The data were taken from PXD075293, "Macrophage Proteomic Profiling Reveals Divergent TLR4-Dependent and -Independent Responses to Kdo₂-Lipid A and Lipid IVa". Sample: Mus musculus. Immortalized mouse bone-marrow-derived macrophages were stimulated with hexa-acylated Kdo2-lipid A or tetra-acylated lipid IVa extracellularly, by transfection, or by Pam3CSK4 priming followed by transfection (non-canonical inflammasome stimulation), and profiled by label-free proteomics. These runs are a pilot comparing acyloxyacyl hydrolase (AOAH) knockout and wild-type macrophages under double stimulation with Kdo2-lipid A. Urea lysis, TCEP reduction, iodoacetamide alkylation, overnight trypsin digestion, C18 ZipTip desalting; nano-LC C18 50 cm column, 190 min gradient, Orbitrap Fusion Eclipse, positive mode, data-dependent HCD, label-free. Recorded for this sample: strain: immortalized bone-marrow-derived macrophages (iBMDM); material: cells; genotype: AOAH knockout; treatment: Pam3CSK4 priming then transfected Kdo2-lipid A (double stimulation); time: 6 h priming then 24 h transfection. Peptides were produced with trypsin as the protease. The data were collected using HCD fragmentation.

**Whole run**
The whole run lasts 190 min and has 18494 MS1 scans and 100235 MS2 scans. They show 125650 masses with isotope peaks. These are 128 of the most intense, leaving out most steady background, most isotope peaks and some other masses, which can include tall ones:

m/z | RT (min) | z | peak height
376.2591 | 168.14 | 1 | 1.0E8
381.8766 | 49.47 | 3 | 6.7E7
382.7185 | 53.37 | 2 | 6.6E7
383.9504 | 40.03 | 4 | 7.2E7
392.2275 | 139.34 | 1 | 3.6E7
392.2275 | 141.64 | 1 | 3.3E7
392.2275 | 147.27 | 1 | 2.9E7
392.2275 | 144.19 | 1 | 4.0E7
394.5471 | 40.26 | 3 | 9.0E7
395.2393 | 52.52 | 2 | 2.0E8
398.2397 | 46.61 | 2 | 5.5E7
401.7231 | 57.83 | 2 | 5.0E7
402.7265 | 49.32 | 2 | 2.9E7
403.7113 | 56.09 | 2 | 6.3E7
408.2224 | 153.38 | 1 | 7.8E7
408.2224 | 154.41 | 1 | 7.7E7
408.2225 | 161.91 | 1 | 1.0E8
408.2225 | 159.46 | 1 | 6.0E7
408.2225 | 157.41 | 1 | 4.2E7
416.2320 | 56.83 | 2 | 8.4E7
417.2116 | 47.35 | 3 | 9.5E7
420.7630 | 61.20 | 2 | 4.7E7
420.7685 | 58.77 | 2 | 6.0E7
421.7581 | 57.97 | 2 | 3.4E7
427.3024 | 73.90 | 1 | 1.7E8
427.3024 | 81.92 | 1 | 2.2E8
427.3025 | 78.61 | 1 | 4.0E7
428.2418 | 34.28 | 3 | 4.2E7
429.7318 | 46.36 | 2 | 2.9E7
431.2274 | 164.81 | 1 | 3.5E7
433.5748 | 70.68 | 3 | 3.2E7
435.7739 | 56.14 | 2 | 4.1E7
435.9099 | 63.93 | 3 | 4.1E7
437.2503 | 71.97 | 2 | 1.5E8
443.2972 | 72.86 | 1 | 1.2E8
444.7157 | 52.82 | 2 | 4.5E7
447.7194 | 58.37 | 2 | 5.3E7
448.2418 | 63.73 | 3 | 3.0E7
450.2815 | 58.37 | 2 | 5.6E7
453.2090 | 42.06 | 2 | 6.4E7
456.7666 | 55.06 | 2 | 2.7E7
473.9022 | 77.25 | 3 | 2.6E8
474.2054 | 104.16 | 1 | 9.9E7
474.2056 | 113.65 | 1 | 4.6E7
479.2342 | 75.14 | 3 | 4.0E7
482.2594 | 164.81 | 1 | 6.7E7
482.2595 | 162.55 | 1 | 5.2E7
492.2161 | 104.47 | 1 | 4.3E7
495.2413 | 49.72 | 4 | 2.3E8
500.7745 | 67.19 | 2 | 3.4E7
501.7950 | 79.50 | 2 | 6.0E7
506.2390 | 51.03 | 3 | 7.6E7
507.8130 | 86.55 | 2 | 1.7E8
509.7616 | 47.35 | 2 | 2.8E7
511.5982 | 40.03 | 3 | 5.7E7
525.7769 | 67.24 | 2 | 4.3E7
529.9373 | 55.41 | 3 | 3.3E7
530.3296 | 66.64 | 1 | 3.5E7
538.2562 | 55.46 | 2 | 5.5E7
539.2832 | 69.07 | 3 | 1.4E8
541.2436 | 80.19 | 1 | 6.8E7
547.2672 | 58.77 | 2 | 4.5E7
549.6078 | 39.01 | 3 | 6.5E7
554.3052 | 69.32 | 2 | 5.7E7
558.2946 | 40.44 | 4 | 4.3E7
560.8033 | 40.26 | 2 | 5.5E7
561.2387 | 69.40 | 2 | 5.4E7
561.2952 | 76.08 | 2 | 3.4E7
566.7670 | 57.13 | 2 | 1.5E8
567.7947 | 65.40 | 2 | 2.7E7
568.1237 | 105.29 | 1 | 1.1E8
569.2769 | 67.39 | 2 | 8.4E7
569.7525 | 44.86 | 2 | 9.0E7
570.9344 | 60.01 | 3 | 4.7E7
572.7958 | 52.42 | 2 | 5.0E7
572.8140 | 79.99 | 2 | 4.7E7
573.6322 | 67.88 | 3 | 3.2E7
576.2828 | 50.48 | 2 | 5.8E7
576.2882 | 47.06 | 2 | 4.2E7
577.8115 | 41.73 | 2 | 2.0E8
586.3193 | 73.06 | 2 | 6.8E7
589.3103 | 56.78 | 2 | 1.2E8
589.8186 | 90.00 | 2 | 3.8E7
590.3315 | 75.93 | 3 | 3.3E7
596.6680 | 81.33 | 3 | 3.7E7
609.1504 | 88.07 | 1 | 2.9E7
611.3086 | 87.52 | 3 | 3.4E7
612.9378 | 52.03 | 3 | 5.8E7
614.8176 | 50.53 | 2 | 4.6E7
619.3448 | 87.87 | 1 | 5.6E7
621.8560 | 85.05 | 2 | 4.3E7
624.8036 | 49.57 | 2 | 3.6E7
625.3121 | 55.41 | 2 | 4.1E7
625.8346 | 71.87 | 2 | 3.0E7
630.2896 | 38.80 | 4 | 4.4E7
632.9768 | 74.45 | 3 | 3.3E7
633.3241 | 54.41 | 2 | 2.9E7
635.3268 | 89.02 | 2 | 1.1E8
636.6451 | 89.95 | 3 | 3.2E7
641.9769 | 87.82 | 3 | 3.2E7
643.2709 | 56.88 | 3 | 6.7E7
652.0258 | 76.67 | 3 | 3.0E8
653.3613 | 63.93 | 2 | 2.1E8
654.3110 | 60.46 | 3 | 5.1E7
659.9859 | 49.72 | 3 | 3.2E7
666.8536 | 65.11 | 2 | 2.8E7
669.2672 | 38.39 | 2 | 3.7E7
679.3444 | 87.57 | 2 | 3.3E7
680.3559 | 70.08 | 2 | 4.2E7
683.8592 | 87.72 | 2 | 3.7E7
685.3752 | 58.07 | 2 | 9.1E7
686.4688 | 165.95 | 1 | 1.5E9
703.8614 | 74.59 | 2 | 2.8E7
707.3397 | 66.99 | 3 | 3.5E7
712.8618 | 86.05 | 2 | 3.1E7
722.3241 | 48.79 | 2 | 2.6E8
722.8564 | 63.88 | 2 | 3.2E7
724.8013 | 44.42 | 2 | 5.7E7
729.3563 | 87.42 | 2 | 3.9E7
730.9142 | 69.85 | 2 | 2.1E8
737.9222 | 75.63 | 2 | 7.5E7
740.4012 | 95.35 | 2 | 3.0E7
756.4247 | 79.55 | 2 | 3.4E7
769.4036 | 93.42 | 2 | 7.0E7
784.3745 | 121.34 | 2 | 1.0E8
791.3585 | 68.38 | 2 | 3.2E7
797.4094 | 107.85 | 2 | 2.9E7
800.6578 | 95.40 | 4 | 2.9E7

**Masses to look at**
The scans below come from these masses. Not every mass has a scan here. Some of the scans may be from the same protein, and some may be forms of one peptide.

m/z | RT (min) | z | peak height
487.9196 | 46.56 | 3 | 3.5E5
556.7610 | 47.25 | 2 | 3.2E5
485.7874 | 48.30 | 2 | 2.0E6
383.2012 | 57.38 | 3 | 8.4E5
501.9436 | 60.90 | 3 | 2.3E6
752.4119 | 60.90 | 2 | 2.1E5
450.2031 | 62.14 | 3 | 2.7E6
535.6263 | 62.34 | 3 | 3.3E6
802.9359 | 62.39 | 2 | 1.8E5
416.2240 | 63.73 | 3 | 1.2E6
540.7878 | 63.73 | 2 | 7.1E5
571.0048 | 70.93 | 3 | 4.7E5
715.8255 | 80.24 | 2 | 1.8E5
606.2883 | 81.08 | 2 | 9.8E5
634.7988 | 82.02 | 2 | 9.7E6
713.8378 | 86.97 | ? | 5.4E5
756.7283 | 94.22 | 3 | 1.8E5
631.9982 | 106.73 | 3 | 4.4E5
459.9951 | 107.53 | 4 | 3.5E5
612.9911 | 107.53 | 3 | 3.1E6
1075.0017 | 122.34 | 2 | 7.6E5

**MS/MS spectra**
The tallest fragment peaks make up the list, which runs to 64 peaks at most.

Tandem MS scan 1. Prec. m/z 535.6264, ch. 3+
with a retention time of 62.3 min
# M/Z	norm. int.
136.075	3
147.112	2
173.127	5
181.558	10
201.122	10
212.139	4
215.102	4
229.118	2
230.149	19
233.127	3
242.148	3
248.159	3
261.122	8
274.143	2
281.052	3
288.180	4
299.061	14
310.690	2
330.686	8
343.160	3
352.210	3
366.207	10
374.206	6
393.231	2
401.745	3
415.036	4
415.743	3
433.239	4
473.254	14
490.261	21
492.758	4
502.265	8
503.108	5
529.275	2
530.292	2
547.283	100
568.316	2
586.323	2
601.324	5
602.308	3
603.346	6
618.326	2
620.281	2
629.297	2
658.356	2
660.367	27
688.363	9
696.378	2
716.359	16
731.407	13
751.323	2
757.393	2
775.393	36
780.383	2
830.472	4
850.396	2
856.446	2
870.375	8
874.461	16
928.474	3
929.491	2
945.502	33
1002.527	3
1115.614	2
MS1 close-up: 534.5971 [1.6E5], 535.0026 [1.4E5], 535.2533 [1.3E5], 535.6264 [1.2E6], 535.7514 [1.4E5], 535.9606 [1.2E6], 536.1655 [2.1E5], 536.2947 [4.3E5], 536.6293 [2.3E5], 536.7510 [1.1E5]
Assignments: y1 at 147.11, y2 at 248.16, y4 at 433.24, y6 at 547.28, y6^2 at 274.14, y7 at 660.37, y7^2 at 330.69, y8 at 775.39, y9 at 874.46, y10 at 1002.53, y13^2 at 688.36, b2 at 230.15, b4 at 490.26, b5 at 603.35, b6 at 731.41, b6^2 at 366.21, b7 at 830.47, b7^2 at 415.74, b8 at 945.50, b8^2 at 473.25, b10 at 1115.61, y6-H2O at 529.28, y9-H2O at 856.45, y10-H2O^2 at 492.76, b2-H2O at 212.14, b5-NH3 at 586.32, b8-NH3 at 928.47, int. DI-CO at 201.12, int. VD at 215.10, int. DI at 229.12, int. PY-CO at 233.13, int. IQ at 242.15, int. PY at 261.12, int. QVD at 343.16, int. PYI at 374.21, int. PYIQ at 502.27, int. PYIQVD at 716.36, imm. Y at 136.08
Top candidate: TKPYIQVDIGGGQTK [99%]
Source protein: Endoplasmic reticulum chaperone BiP (Hspa5, P20029)

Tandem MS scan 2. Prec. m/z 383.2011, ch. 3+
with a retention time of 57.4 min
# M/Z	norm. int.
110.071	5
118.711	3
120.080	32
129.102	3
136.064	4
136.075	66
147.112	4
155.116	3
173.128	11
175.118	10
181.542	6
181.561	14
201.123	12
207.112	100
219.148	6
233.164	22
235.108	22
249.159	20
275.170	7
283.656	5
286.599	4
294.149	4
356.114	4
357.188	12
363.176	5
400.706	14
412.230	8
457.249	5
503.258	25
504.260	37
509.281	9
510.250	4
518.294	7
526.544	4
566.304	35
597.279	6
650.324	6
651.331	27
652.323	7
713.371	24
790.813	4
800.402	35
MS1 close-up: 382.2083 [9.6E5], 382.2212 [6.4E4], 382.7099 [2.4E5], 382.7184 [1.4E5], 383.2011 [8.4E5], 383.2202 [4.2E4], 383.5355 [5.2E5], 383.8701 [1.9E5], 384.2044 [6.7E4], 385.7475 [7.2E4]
Assignments: y1 at 147.11, y3 at 275.17, y4 at 412.23, y5 at 509.28, y6 at 566.30, y6^2 at 283.66, y7 at 713.37, y7^2 at 357.19, y8 at 800.40, y8^2 at 400.71, y9^2 at 457.25, b2 at 235.11, y1-H2O at 129.10, a2 at 207.11, int. IS-CO at 173.13, int. IS at 201.12, int. GPHA at 363.18, imm. H at 110.07, imm. F at 120.08, imm. Y at 136.08
Top candidate: AYISFGPHAGK [99%]
Source protein: Large ribosomal subunit protein eL14 (Rpl14, Q9CR57)

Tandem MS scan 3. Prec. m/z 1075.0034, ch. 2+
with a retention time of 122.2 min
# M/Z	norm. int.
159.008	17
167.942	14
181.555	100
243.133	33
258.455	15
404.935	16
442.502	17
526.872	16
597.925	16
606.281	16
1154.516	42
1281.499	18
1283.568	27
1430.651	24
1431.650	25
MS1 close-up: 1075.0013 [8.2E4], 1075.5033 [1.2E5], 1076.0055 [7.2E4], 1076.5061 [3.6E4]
Assignments: y10 at 1154.52, y11 at 1283.57, y12 at 1430.65, b2 at 243.13, y12 13C at 1431.65
Top candidate: IEIESFFEGEDFSETLTR [60%]
Source protein: Endoplasmic reticulum chaperone BiP (Hspa5, P20029), if the peptide is right

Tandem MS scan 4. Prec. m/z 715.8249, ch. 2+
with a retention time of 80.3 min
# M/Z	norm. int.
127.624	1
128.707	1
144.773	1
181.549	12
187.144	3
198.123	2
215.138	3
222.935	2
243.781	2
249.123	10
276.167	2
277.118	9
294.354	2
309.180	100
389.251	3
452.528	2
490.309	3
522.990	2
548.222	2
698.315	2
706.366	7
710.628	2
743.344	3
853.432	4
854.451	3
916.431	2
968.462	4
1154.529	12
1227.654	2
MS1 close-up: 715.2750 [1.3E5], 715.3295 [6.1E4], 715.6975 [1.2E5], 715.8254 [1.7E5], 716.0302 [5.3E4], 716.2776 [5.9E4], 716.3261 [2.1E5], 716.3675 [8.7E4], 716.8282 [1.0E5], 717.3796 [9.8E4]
Assignments: y2 at 276.17, y3 at 389.25, y6 at 706.37, y7 at 853.43, y8 at 968.46, y10 at 1154.53, b2 at 277.12, a2 at 249.12
Top candidate: FEGEDFSETLTR [99%]
Source protein: Endoplasmic reticulum chaperone BiP (Hspa5, P20029)

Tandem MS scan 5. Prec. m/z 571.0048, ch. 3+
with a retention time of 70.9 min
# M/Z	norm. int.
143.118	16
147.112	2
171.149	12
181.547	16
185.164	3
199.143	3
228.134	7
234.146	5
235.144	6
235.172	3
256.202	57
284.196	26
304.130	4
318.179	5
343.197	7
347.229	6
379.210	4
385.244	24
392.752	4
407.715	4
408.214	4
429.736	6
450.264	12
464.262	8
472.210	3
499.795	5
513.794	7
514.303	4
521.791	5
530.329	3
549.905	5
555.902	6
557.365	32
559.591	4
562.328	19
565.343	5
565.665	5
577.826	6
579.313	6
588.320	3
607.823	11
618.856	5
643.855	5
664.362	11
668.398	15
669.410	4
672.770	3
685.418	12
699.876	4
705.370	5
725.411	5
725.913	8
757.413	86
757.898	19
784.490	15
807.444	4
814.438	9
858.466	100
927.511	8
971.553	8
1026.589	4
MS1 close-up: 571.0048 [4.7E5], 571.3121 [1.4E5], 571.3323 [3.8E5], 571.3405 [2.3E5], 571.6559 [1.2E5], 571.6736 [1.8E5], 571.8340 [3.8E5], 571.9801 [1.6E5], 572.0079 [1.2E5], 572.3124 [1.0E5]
Assignments: y1 at 147.11, y2 at 234.15, y3 at 347.23, y5 at 557.37, y6 at 685.42, y7 at 784.49, y7^2 at 392.75, b5^2 at 343.20, b6 at 814.44, b6^2 at 407.72, b7 at 927.51, b7^2 at 464.26, b8 at 1026.59, b8^2 at 513.79, b9^2 at 577.83, y6-NH3 at 668.40, b6^2 13C at 408.21
Top candidate: K[Carbamidomethyl]KELEEIVQPIISK [20%]; KK[Carbamidomethyl]ELEEIVQPIISK [20%]; [Carbamidomethyl]-KKELEEIVQPIISK [15%]; KKE[Carbamidomethyl]LEEIVQPIISK [10%]
Source protein: Endoplasmic reticulum chaperone BiP (Hspa5, P20029), if the peptide is right

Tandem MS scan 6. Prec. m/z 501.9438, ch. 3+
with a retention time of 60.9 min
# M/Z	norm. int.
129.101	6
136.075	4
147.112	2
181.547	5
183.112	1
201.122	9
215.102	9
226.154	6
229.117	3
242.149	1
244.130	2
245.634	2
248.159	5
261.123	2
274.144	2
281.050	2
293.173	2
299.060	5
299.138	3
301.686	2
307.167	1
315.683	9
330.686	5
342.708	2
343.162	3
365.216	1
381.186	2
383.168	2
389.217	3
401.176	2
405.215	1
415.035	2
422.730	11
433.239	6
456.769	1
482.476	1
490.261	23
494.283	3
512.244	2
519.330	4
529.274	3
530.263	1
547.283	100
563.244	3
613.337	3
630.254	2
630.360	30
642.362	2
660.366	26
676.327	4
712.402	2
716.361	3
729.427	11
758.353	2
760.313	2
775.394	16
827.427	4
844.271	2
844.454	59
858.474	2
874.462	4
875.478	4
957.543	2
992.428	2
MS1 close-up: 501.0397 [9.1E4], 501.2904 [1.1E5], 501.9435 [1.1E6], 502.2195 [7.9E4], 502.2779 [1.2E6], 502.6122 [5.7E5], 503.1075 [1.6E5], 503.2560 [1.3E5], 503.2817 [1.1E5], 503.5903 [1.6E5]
Relative to scan 1, this peptide measures about 101.05 Da lighter. Recurring here: scan 1's y2, y4, y6, y6^2, y7, y7^2, y8 and y9. Moved by the same mass, divided by the ion's charge: scan 1's b4 to 389.22 (b3 here), b6 to 630.36 (b5 here), b6^2 to 315.68 (b5^2 here), b7 to 729.43 (b6 here), b7^2 to 365.22 (b6^2 here).
Assignments: y1 at 147.11, y2 at 248.16, y4 at 433.24, y5 at 490.26, y5^2 at 245.63, y6 at 547.28, y6^2 at 274.14, y7 at 660.37, y7^2 at 330.69, y8 at 775.39, y9 at 874.46, b2 at 226.15, b3 at 389.22, b5 at 630.36, b5^2 at 315.68, b6 at 729.43, b6^2 at 365.22, b7 at 844.45, b7^2 at 422.73, b8 at 957.54, y1-H2O at 129.10, y6-H2O at 529.27, y7-H2O at 642.36, b5-NH3 at 613.34, b5-NH3^2 at 307.17, b6-NH3 at 712.40, b7-NH3 at 827.43, int. DI-CO at 201.12, int. VD at 215.10, int. DI at 229.12, int. IQ at 242.15, int. PY at 261.12, int. QVD at 343.16, int. YIQ at 405.22, int. PYIQVD at 716.36, imm. Y at 136.08
Top candidate: KPYIQVDIGGGQTK [99%]
Source protein: Endoplasmic reticulum chaperone BiP (Hspa5, P20029)

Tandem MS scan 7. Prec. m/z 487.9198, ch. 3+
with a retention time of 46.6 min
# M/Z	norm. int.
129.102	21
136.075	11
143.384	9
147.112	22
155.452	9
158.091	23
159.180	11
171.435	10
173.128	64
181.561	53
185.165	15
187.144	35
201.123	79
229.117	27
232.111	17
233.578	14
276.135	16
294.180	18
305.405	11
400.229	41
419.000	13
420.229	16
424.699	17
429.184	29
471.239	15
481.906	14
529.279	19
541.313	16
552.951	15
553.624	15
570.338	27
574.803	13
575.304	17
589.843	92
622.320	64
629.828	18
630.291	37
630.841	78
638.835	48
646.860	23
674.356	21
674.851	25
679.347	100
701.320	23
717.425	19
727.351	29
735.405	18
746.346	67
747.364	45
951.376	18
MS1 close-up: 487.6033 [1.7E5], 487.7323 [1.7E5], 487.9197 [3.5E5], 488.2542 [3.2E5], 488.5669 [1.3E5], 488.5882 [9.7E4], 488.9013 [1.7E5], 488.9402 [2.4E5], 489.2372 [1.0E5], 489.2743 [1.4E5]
Assignments: y1 at 147.11, y2 at 294.18, y5 at 622.32, y6 at 735.41, y9^2 at 574.80, y10^2 at 638.84, y11^2 at 674.36, b6 at 727.35, y1-H2O at 129.10, y10-H2O^2 at 629.83, a2 at 158.09, y9^2 13C at 575.30, y11^2 13C at 674.85
Top candidate: NAQRQEIAQEFK [99%]
Source protein: Annexin A5 (Anxa5, P48036)

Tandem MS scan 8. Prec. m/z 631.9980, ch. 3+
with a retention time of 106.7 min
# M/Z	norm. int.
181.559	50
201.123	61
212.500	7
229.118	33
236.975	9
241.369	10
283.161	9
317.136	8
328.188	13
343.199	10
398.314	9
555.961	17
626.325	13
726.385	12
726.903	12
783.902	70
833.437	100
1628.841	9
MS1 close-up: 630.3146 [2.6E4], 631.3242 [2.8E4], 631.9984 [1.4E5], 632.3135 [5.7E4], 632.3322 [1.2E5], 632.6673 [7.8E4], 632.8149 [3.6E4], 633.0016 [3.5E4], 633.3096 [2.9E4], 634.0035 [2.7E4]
Assignments: y12^2 at 726.39, y13^2 at 783.90, y14^2 at 833.44, y14^3 at 555.96, b2 at 229.12, b3 at 328.19, a2 at 201.12, precursor-NH3^3 at 626.33
Top candidate: DLVDDLKSELTGK[Carbamidomethyl]FEK [10%]; DLVDDLK[Carbamidomethyl]SELTGKFEK [10%]; DLVDDLKSE[Carbamidomethyl]LTGKFEK [5%]; DLVDDLKSELTGKFE[Carbamidomethyl]K [5%]
Source protein: Annexin A5 (Anxa5, P48036), if the peptide is right

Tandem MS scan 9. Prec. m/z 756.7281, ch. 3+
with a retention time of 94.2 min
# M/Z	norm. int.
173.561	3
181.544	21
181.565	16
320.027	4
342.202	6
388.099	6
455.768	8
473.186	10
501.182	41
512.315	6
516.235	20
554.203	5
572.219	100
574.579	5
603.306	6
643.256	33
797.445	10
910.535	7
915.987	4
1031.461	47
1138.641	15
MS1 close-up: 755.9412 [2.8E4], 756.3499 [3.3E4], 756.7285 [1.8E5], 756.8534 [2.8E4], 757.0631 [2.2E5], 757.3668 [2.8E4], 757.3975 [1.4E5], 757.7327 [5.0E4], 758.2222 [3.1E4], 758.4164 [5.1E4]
Assignments: y6 at 603.31, y10 at 1031.46, y10^2 at 516.24, b9 at 797.45, b10 at 910.54, b12 at 1138.64, int. LLD at 342.20
Top candidate: LVGQGATAVLLDVPDSEGEAQAK [60%]
Source protein: 3-hydroxyacyl-CoA dehydrogenase type-2 (Hsd17b10, A2AFQ2), if the peptide is right

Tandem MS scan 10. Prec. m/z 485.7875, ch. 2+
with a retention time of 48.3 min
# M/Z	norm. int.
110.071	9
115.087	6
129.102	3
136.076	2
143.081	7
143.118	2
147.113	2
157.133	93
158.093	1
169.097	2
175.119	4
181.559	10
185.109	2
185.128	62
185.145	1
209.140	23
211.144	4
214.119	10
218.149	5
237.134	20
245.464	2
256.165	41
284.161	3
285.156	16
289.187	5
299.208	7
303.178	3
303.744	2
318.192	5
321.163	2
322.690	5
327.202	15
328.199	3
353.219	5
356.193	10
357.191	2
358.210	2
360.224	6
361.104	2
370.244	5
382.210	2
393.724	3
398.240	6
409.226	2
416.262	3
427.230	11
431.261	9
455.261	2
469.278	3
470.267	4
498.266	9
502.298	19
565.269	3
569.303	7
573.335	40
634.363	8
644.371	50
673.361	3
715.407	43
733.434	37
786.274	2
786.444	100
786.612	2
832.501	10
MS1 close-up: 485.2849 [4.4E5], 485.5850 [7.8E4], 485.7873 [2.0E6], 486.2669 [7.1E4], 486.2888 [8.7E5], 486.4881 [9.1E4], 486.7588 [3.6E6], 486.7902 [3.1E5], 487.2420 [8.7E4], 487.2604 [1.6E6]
Assignments: y1 at 147.11, y2 at 218.15, y3 at 289.19, y4 at 360.22, y5 at 431.26, y6 at 502.30, y7 at 573.34, y8 at 644.37, y8^2 at 322.69, y9 at 715.41, y9^2 at 358.21, b2 at 143.08, b3 at 256.17, b4 at 327.20, b5 at 398.24, b6 at 469.28, y1-H2O at 129.10, a2 at 115.09, a4 at 299.21, a5 at 370.24, int. AAA at 214.12, int. AAAA at 285.16
Top candidate: AAIAAAAAAAAK [99%]
Source protein: a variant or close relative of Large ribosomal subunit protein eL14 (Rpl14, Q9CR57)

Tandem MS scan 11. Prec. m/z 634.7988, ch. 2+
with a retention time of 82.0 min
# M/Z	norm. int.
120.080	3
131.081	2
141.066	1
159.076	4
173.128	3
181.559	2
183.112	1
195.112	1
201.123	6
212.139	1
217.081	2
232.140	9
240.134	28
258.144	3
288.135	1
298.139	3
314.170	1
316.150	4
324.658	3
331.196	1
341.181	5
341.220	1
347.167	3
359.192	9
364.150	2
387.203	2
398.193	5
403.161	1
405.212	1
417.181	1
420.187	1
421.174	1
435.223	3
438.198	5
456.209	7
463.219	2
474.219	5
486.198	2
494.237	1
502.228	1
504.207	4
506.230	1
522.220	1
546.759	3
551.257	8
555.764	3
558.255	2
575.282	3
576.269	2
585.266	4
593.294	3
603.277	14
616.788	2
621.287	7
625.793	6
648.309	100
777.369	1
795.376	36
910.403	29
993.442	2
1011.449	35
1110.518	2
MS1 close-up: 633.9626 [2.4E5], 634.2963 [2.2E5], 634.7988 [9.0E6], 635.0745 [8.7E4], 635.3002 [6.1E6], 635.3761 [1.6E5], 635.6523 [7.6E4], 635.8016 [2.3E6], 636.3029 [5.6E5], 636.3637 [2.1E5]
Assignments: y2 at 232.14, y3 at 347.17, y4 at 494.24, y5 at 551.26, y6 at 648.31, y6^2 at 324.66, y7 at 795.38, y7^2 at 398.19, y8 at 910.40, y9 at 1011.45, y9^2 at 506.23, y10 at 1110.52, y10^2 at 555.76, b2 at 159.08, b3 at 258.14, b4 at 359.19, b5 at 474.22, b6 at 621.29, y7-H2O at 777.37, y9-H2O at 993.44, y10-H2O^2 at 546.76, b2-H2O at 141.07, b3-H2O at 240.13, b4-H2O at 341.18, b5-H2O at 456.21, b6-H2O at 603.28, a2 at 131.08, a4 at 331.20, a6 at 593.29, precursor-H2O^2 at 625.79, int. TV-CO at 173.13, int. TV-H2O at 183.11, int. TV at 201.12, int. TD at 217.08, int. VTD-H2O at 298.14, int. VTD at 316.15, int. TDF at 364.15, int. VTDF at 463.22, imm. F at 120.08
Top candidate: GTVTDFPGFDGR [99%]
Source protein: Annexin A5 (Anxa5, P48036)

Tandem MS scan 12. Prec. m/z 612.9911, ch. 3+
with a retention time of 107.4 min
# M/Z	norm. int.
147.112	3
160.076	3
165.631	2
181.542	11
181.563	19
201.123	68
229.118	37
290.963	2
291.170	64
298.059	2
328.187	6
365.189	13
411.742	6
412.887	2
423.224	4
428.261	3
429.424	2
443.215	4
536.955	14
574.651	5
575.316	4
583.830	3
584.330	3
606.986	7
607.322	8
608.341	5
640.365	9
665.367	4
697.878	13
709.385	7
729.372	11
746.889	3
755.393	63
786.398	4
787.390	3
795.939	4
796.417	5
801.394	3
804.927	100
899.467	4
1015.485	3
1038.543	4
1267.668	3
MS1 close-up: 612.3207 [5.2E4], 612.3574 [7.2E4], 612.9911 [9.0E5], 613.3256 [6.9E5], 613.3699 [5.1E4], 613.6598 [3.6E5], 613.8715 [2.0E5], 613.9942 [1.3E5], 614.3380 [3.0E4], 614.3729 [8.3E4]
Assignments: y1 at 147.11, y3 at 423.22, y5 at 608.34, y6 at 709.39, y7^2 at 411.74, y9 at 1038.54, y10^2 at 583.83, y11^2 at 640.37, y12^2 at 697.88, y13^2 at 755.39, y14^2 at 804.93, y14^3 at 536.96, y15^3 at 574.65, b2 at 229.12, b3 at 328.19, b4 at 443.22, b9 at 1015.49, y10-NH3^2 at 575.32, y13-NH3^2 at 746.89, y14-NH3^2 at 796.42, a2 at 201.12, precursor-H2O^3 at 606.99, precursor-NH3^3 at 607.32, y10^2 13C at 584.33
Top candidate: DLVDDLKSELTGKFEK [99%]
Source protein: Annexin A5 (Anxa5, P48036)

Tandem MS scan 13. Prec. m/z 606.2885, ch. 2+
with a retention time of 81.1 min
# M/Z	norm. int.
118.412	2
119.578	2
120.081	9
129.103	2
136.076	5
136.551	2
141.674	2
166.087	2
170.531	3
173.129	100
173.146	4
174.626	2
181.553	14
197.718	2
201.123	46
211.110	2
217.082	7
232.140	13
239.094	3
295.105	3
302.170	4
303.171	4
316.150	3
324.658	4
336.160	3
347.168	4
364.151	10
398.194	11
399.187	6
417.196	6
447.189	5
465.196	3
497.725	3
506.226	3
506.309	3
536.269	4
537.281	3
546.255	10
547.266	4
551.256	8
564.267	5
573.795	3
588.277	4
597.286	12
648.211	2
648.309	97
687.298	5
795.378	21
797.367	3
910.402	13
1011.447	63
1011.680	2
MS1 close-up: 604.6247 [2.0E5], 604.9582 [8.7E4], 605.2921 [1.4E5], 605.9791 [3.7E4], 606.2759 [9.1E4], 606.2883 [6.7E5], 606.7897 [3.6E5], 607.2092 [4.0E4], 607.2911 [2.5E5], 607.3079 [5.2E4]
Against scan 11, this peptide measures about 57.02 Da lighter. The peaks in common include scan 11's y5, y6, y6^2, y7, y7^2, y8, y9 and y9^2. Shifted by that mass: scan 11's b3 to 201.12 (b2 here), b4 to 302.17 (b3 here), b5 to 417.20 (b4 here), b6 to 564.27 (b5 here).
Assignments: y2 at 232.14, y3 at 347.17, y5 at 551.26, y6 at 648.31, y6^2 at 324.66, y7 at 795.38, y7^2 at 398.19, y8 at 910.40, y9 at 1011.45, y9^2 at 506.23, b2 at 201.12, b3 at 302.17, b4 at 417.20, b5 at 564.27, y8-NH3^2 at 447.19, b4-H2O at 399.19, b5-H2O at 546.26, a2 at 173.13, a5 at 536.27, precursor-H2O^2 at 597.29, int. TD at 217.08, int. VTD at 316.15, int. TDF at 364.15, imm. F at 120.08
Top candidate: TVTDFPGFDGR [99%]
Source protein: Annexin A5 (Anxa5, P48036)

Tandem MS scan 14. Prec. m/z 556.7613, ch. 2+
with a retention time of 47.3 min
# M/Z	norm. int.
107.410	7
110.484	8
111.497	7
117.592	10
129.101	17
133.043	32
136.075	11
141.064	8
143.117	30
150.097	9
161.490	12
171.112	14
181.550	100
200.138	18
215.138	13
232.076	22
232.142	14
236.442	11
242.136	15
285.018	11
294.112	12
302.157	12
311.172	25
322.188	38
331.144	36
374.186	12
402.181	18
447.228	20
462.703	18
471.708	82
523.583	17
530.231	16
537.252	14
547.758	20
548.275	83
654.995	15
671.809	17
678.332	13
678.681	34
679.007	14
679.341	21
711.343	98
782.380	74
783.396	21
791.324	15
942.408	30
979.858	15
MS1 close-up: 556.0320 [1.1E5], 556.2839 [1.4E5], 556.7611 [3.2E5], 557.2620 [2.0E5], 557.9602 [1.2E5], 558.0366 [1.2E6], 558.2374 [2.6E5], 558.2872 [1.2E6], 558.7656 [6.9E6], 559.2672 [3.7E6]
Assignments: y2 at 232.14, y4 at 447.23, y5 at 548.28, y6 at 711.34, y7 at 782.38, y8 at 942.41, y8^2 at 471.71, b2 at 171.11, b3 at 331.14, b4 at 402.18, y8-H2O^2 at 462.70, a2 at 143.12, a4 at 374.19, precursor-H2O^2 at 547.76, int. C[Carbamidomethyl]A at 232.08, imm. C(cam) at 133.04, imm. Y at 136.08
Top candidate: GLC[Carbamidomethyl]AYTSQGR [99%]
Source protein: Valine--tRNA ligase (Vars1, Q9Z1Q9)

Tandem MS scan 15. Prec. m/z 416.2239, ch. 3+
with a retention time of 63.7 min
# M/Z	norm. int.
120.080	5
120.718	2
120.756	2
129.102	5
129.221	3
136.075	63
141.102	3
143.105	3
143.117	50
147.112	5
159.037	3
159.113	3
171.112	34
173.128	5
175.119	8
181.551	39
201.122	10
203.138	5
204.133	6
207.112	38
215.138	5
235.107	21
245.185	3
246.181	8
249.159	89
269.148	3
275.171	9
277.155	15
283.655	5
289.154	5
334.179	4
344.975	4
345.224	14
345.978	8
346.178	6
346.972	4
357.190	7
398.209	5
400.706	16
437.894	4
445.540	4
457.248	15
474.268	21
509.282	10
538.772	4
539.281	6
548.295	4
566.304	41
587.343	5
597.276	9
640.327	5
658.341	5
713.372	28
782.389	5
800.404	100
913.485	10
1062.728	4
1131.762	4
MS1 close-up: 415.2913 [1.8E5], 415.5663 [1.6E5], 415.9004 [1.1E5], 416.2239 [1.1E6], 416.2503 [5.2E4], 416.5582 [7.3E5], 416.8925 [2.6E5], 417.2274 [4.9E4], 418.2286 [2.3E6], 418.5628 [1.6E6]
Relative to scan 2, this peptide measures about 99.07 Da heavier. The peaks in common include scan 2's y5, y6, y6^2, y7, y7^2, y8, y8^2 and y9^2. Shifted by that mass: that scan's b2 to 334.18 (b3 here).
Assignments: y1 at 147.11, y2 at 204.13, y3 at 275.17, y5 at 509.28, y6 at 566.30, y6^2 at 283.66, y7 at 713.37, y7^2 at 357.19, y8 at 800.40, y8^2 at 400.71, y9 at 913.49, y9^2 at 457.25, b2 at 171.11, b3 at 334.18, y1-H2O at 129.10, y8-H2O at 782.39, a2 at 143.12, int. IS-CO at 173.13, int. IS at 201.12, int. AY-CO at 207.11, int. AY at 235.11, int. YI-CO at 249.16, int. YI at 277.16, imm. F at 120.08, imm. Y at 136.08
Top candidate: VAYISFGPHAGK [99%]
Source protein: Large ribosomal subunit protein eL14 (Rpl14, Q9CR57)

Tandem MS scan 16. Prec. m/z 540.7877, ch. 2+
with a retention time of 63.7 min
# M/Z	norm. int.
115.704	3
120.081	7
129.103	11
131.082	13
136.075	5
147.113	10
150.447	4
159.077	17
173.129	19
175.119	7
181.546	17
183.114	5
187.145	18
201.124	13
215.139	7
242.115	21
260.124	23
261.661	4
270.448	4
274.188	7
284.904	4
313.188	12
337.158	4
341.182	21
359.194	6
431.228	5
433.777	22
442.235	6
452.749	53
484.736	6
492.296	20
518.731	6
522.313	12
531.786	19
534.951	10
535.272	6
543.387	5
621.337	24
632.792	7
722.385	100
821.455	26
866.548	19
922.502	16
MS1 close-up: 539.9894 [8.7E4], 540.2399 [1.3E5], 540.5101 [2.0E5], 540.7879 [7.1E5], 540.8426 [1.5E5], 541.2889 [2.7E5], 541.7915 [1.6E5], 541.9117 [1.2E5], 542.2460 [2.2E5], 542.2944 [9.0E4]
Assignments: y1 at 175.12, y2 at 274.19, y4 at 492.30, y5 at 621.34, y6 at 722.39, y7 at 821.46, y8 at 922.50, b2 at 159.08, b3 at 260.12, b4 at 359.19, y8-H2O^2 at 452.75, b3-H2O at 242.12, b4-H2O at 341.18, b5-H2O at 442.24, a2 at 131.08, precursor-H2O^2 at 531.79, int. TV-CO at 173.13, int. TV-H2O at 183.11, int. TV at 201.12, imm. F at 120.08
Top candidate: SATVTEAFVR [99%]
Source protein: Valine--tRNA ligase (Vars1, Q9Z1Q9)

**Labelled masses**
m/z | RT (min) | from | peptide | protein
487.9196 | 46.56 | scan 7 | NAQRQEIAQEFK | Anxa5
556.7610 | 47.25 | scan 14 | GLC[Carbamidomethyl]AYTSQGR | Vars1
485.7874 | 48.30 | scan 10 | AAIAAAAAAAAK | a variant or close relative of Rpl14
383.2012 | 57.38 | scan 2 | AYISFGPHAGK | Rpl14
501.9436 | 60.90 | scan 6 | KPYIQVDIGGGQTK | Hspa5
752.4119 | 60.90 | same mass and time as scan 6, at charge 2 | KPYIQVDIGGGQTK | Hspa5
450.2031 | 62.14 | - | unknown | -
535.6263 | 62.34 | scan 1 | TKPYIQVDIGGGQTK | Hspa5
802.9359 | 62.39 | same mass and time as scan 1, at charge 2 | TKPYIQVDIGGGQTK | Hspa5
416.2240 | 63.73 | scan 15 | VAYISFGPHAGK | Rpl14
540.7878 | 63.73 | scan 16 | SATVTEAFVR | Vars1
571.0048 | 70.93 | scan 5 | K[Carbamidomethyl]KELEEIVQPIISK (only a guess) | Hspa5, if the peptide is right
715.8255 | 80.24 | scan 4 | FEGEDFSETLTR | Hspa5
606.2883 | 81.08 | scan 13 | TVTDFPGFDGR | Anxa5
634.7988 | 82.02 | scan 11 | GTVTDFPGFDGR | Anxa5
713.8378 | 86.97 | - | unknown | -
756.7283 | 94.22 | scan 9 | LVGQGATAVLLDVPDSEGEAQAK (uncertain) | Hsd17b10, if the peptide is right
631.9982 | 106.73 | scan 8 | DLVDDLKSELTGK[Carbamidomethyl]FEK (only a guess) | Anxa5, if the peptide is right
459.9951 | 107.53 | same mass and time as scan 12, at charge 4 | DLVDDLKSELTGKFEK | Anxa5
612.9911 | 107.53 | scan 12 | DLVDDLKSELTGKFEK | Anxa5
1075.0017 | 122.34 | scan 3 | IEIESFFEGEDFSETLTR (uncertain) | Hspa5, if the peptide is right

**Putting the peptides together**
- Scans 1, 4 and 6: 3 peptides of Endoplasmic reticulum chaperone BiP (Hspa5, P20029). These scans cover residues 125-139 and 314-325 of its 655 residues. Scans 3 and 5 may belong here too.
- Scans 2, 10 and 15: 3 peptides of Large ribosomal subunit protein eL14 (Rpl14, Q9CR57) or of its close relatives.
- Scans 7, 11, 12 and 13: 4 peptides of Annexin A5 (Anxa5, P48036). These scans cover residues 5-16, 45-56 and 62-77 of its 319 residues. Scan 8 may belong here too.
- Scans 14 and 16: 2 peptides of Valine--tRNA ligase (Vars1, Q9Z1Q9). These scans cover residues 451-460 and 924-933 of its 1263 residues.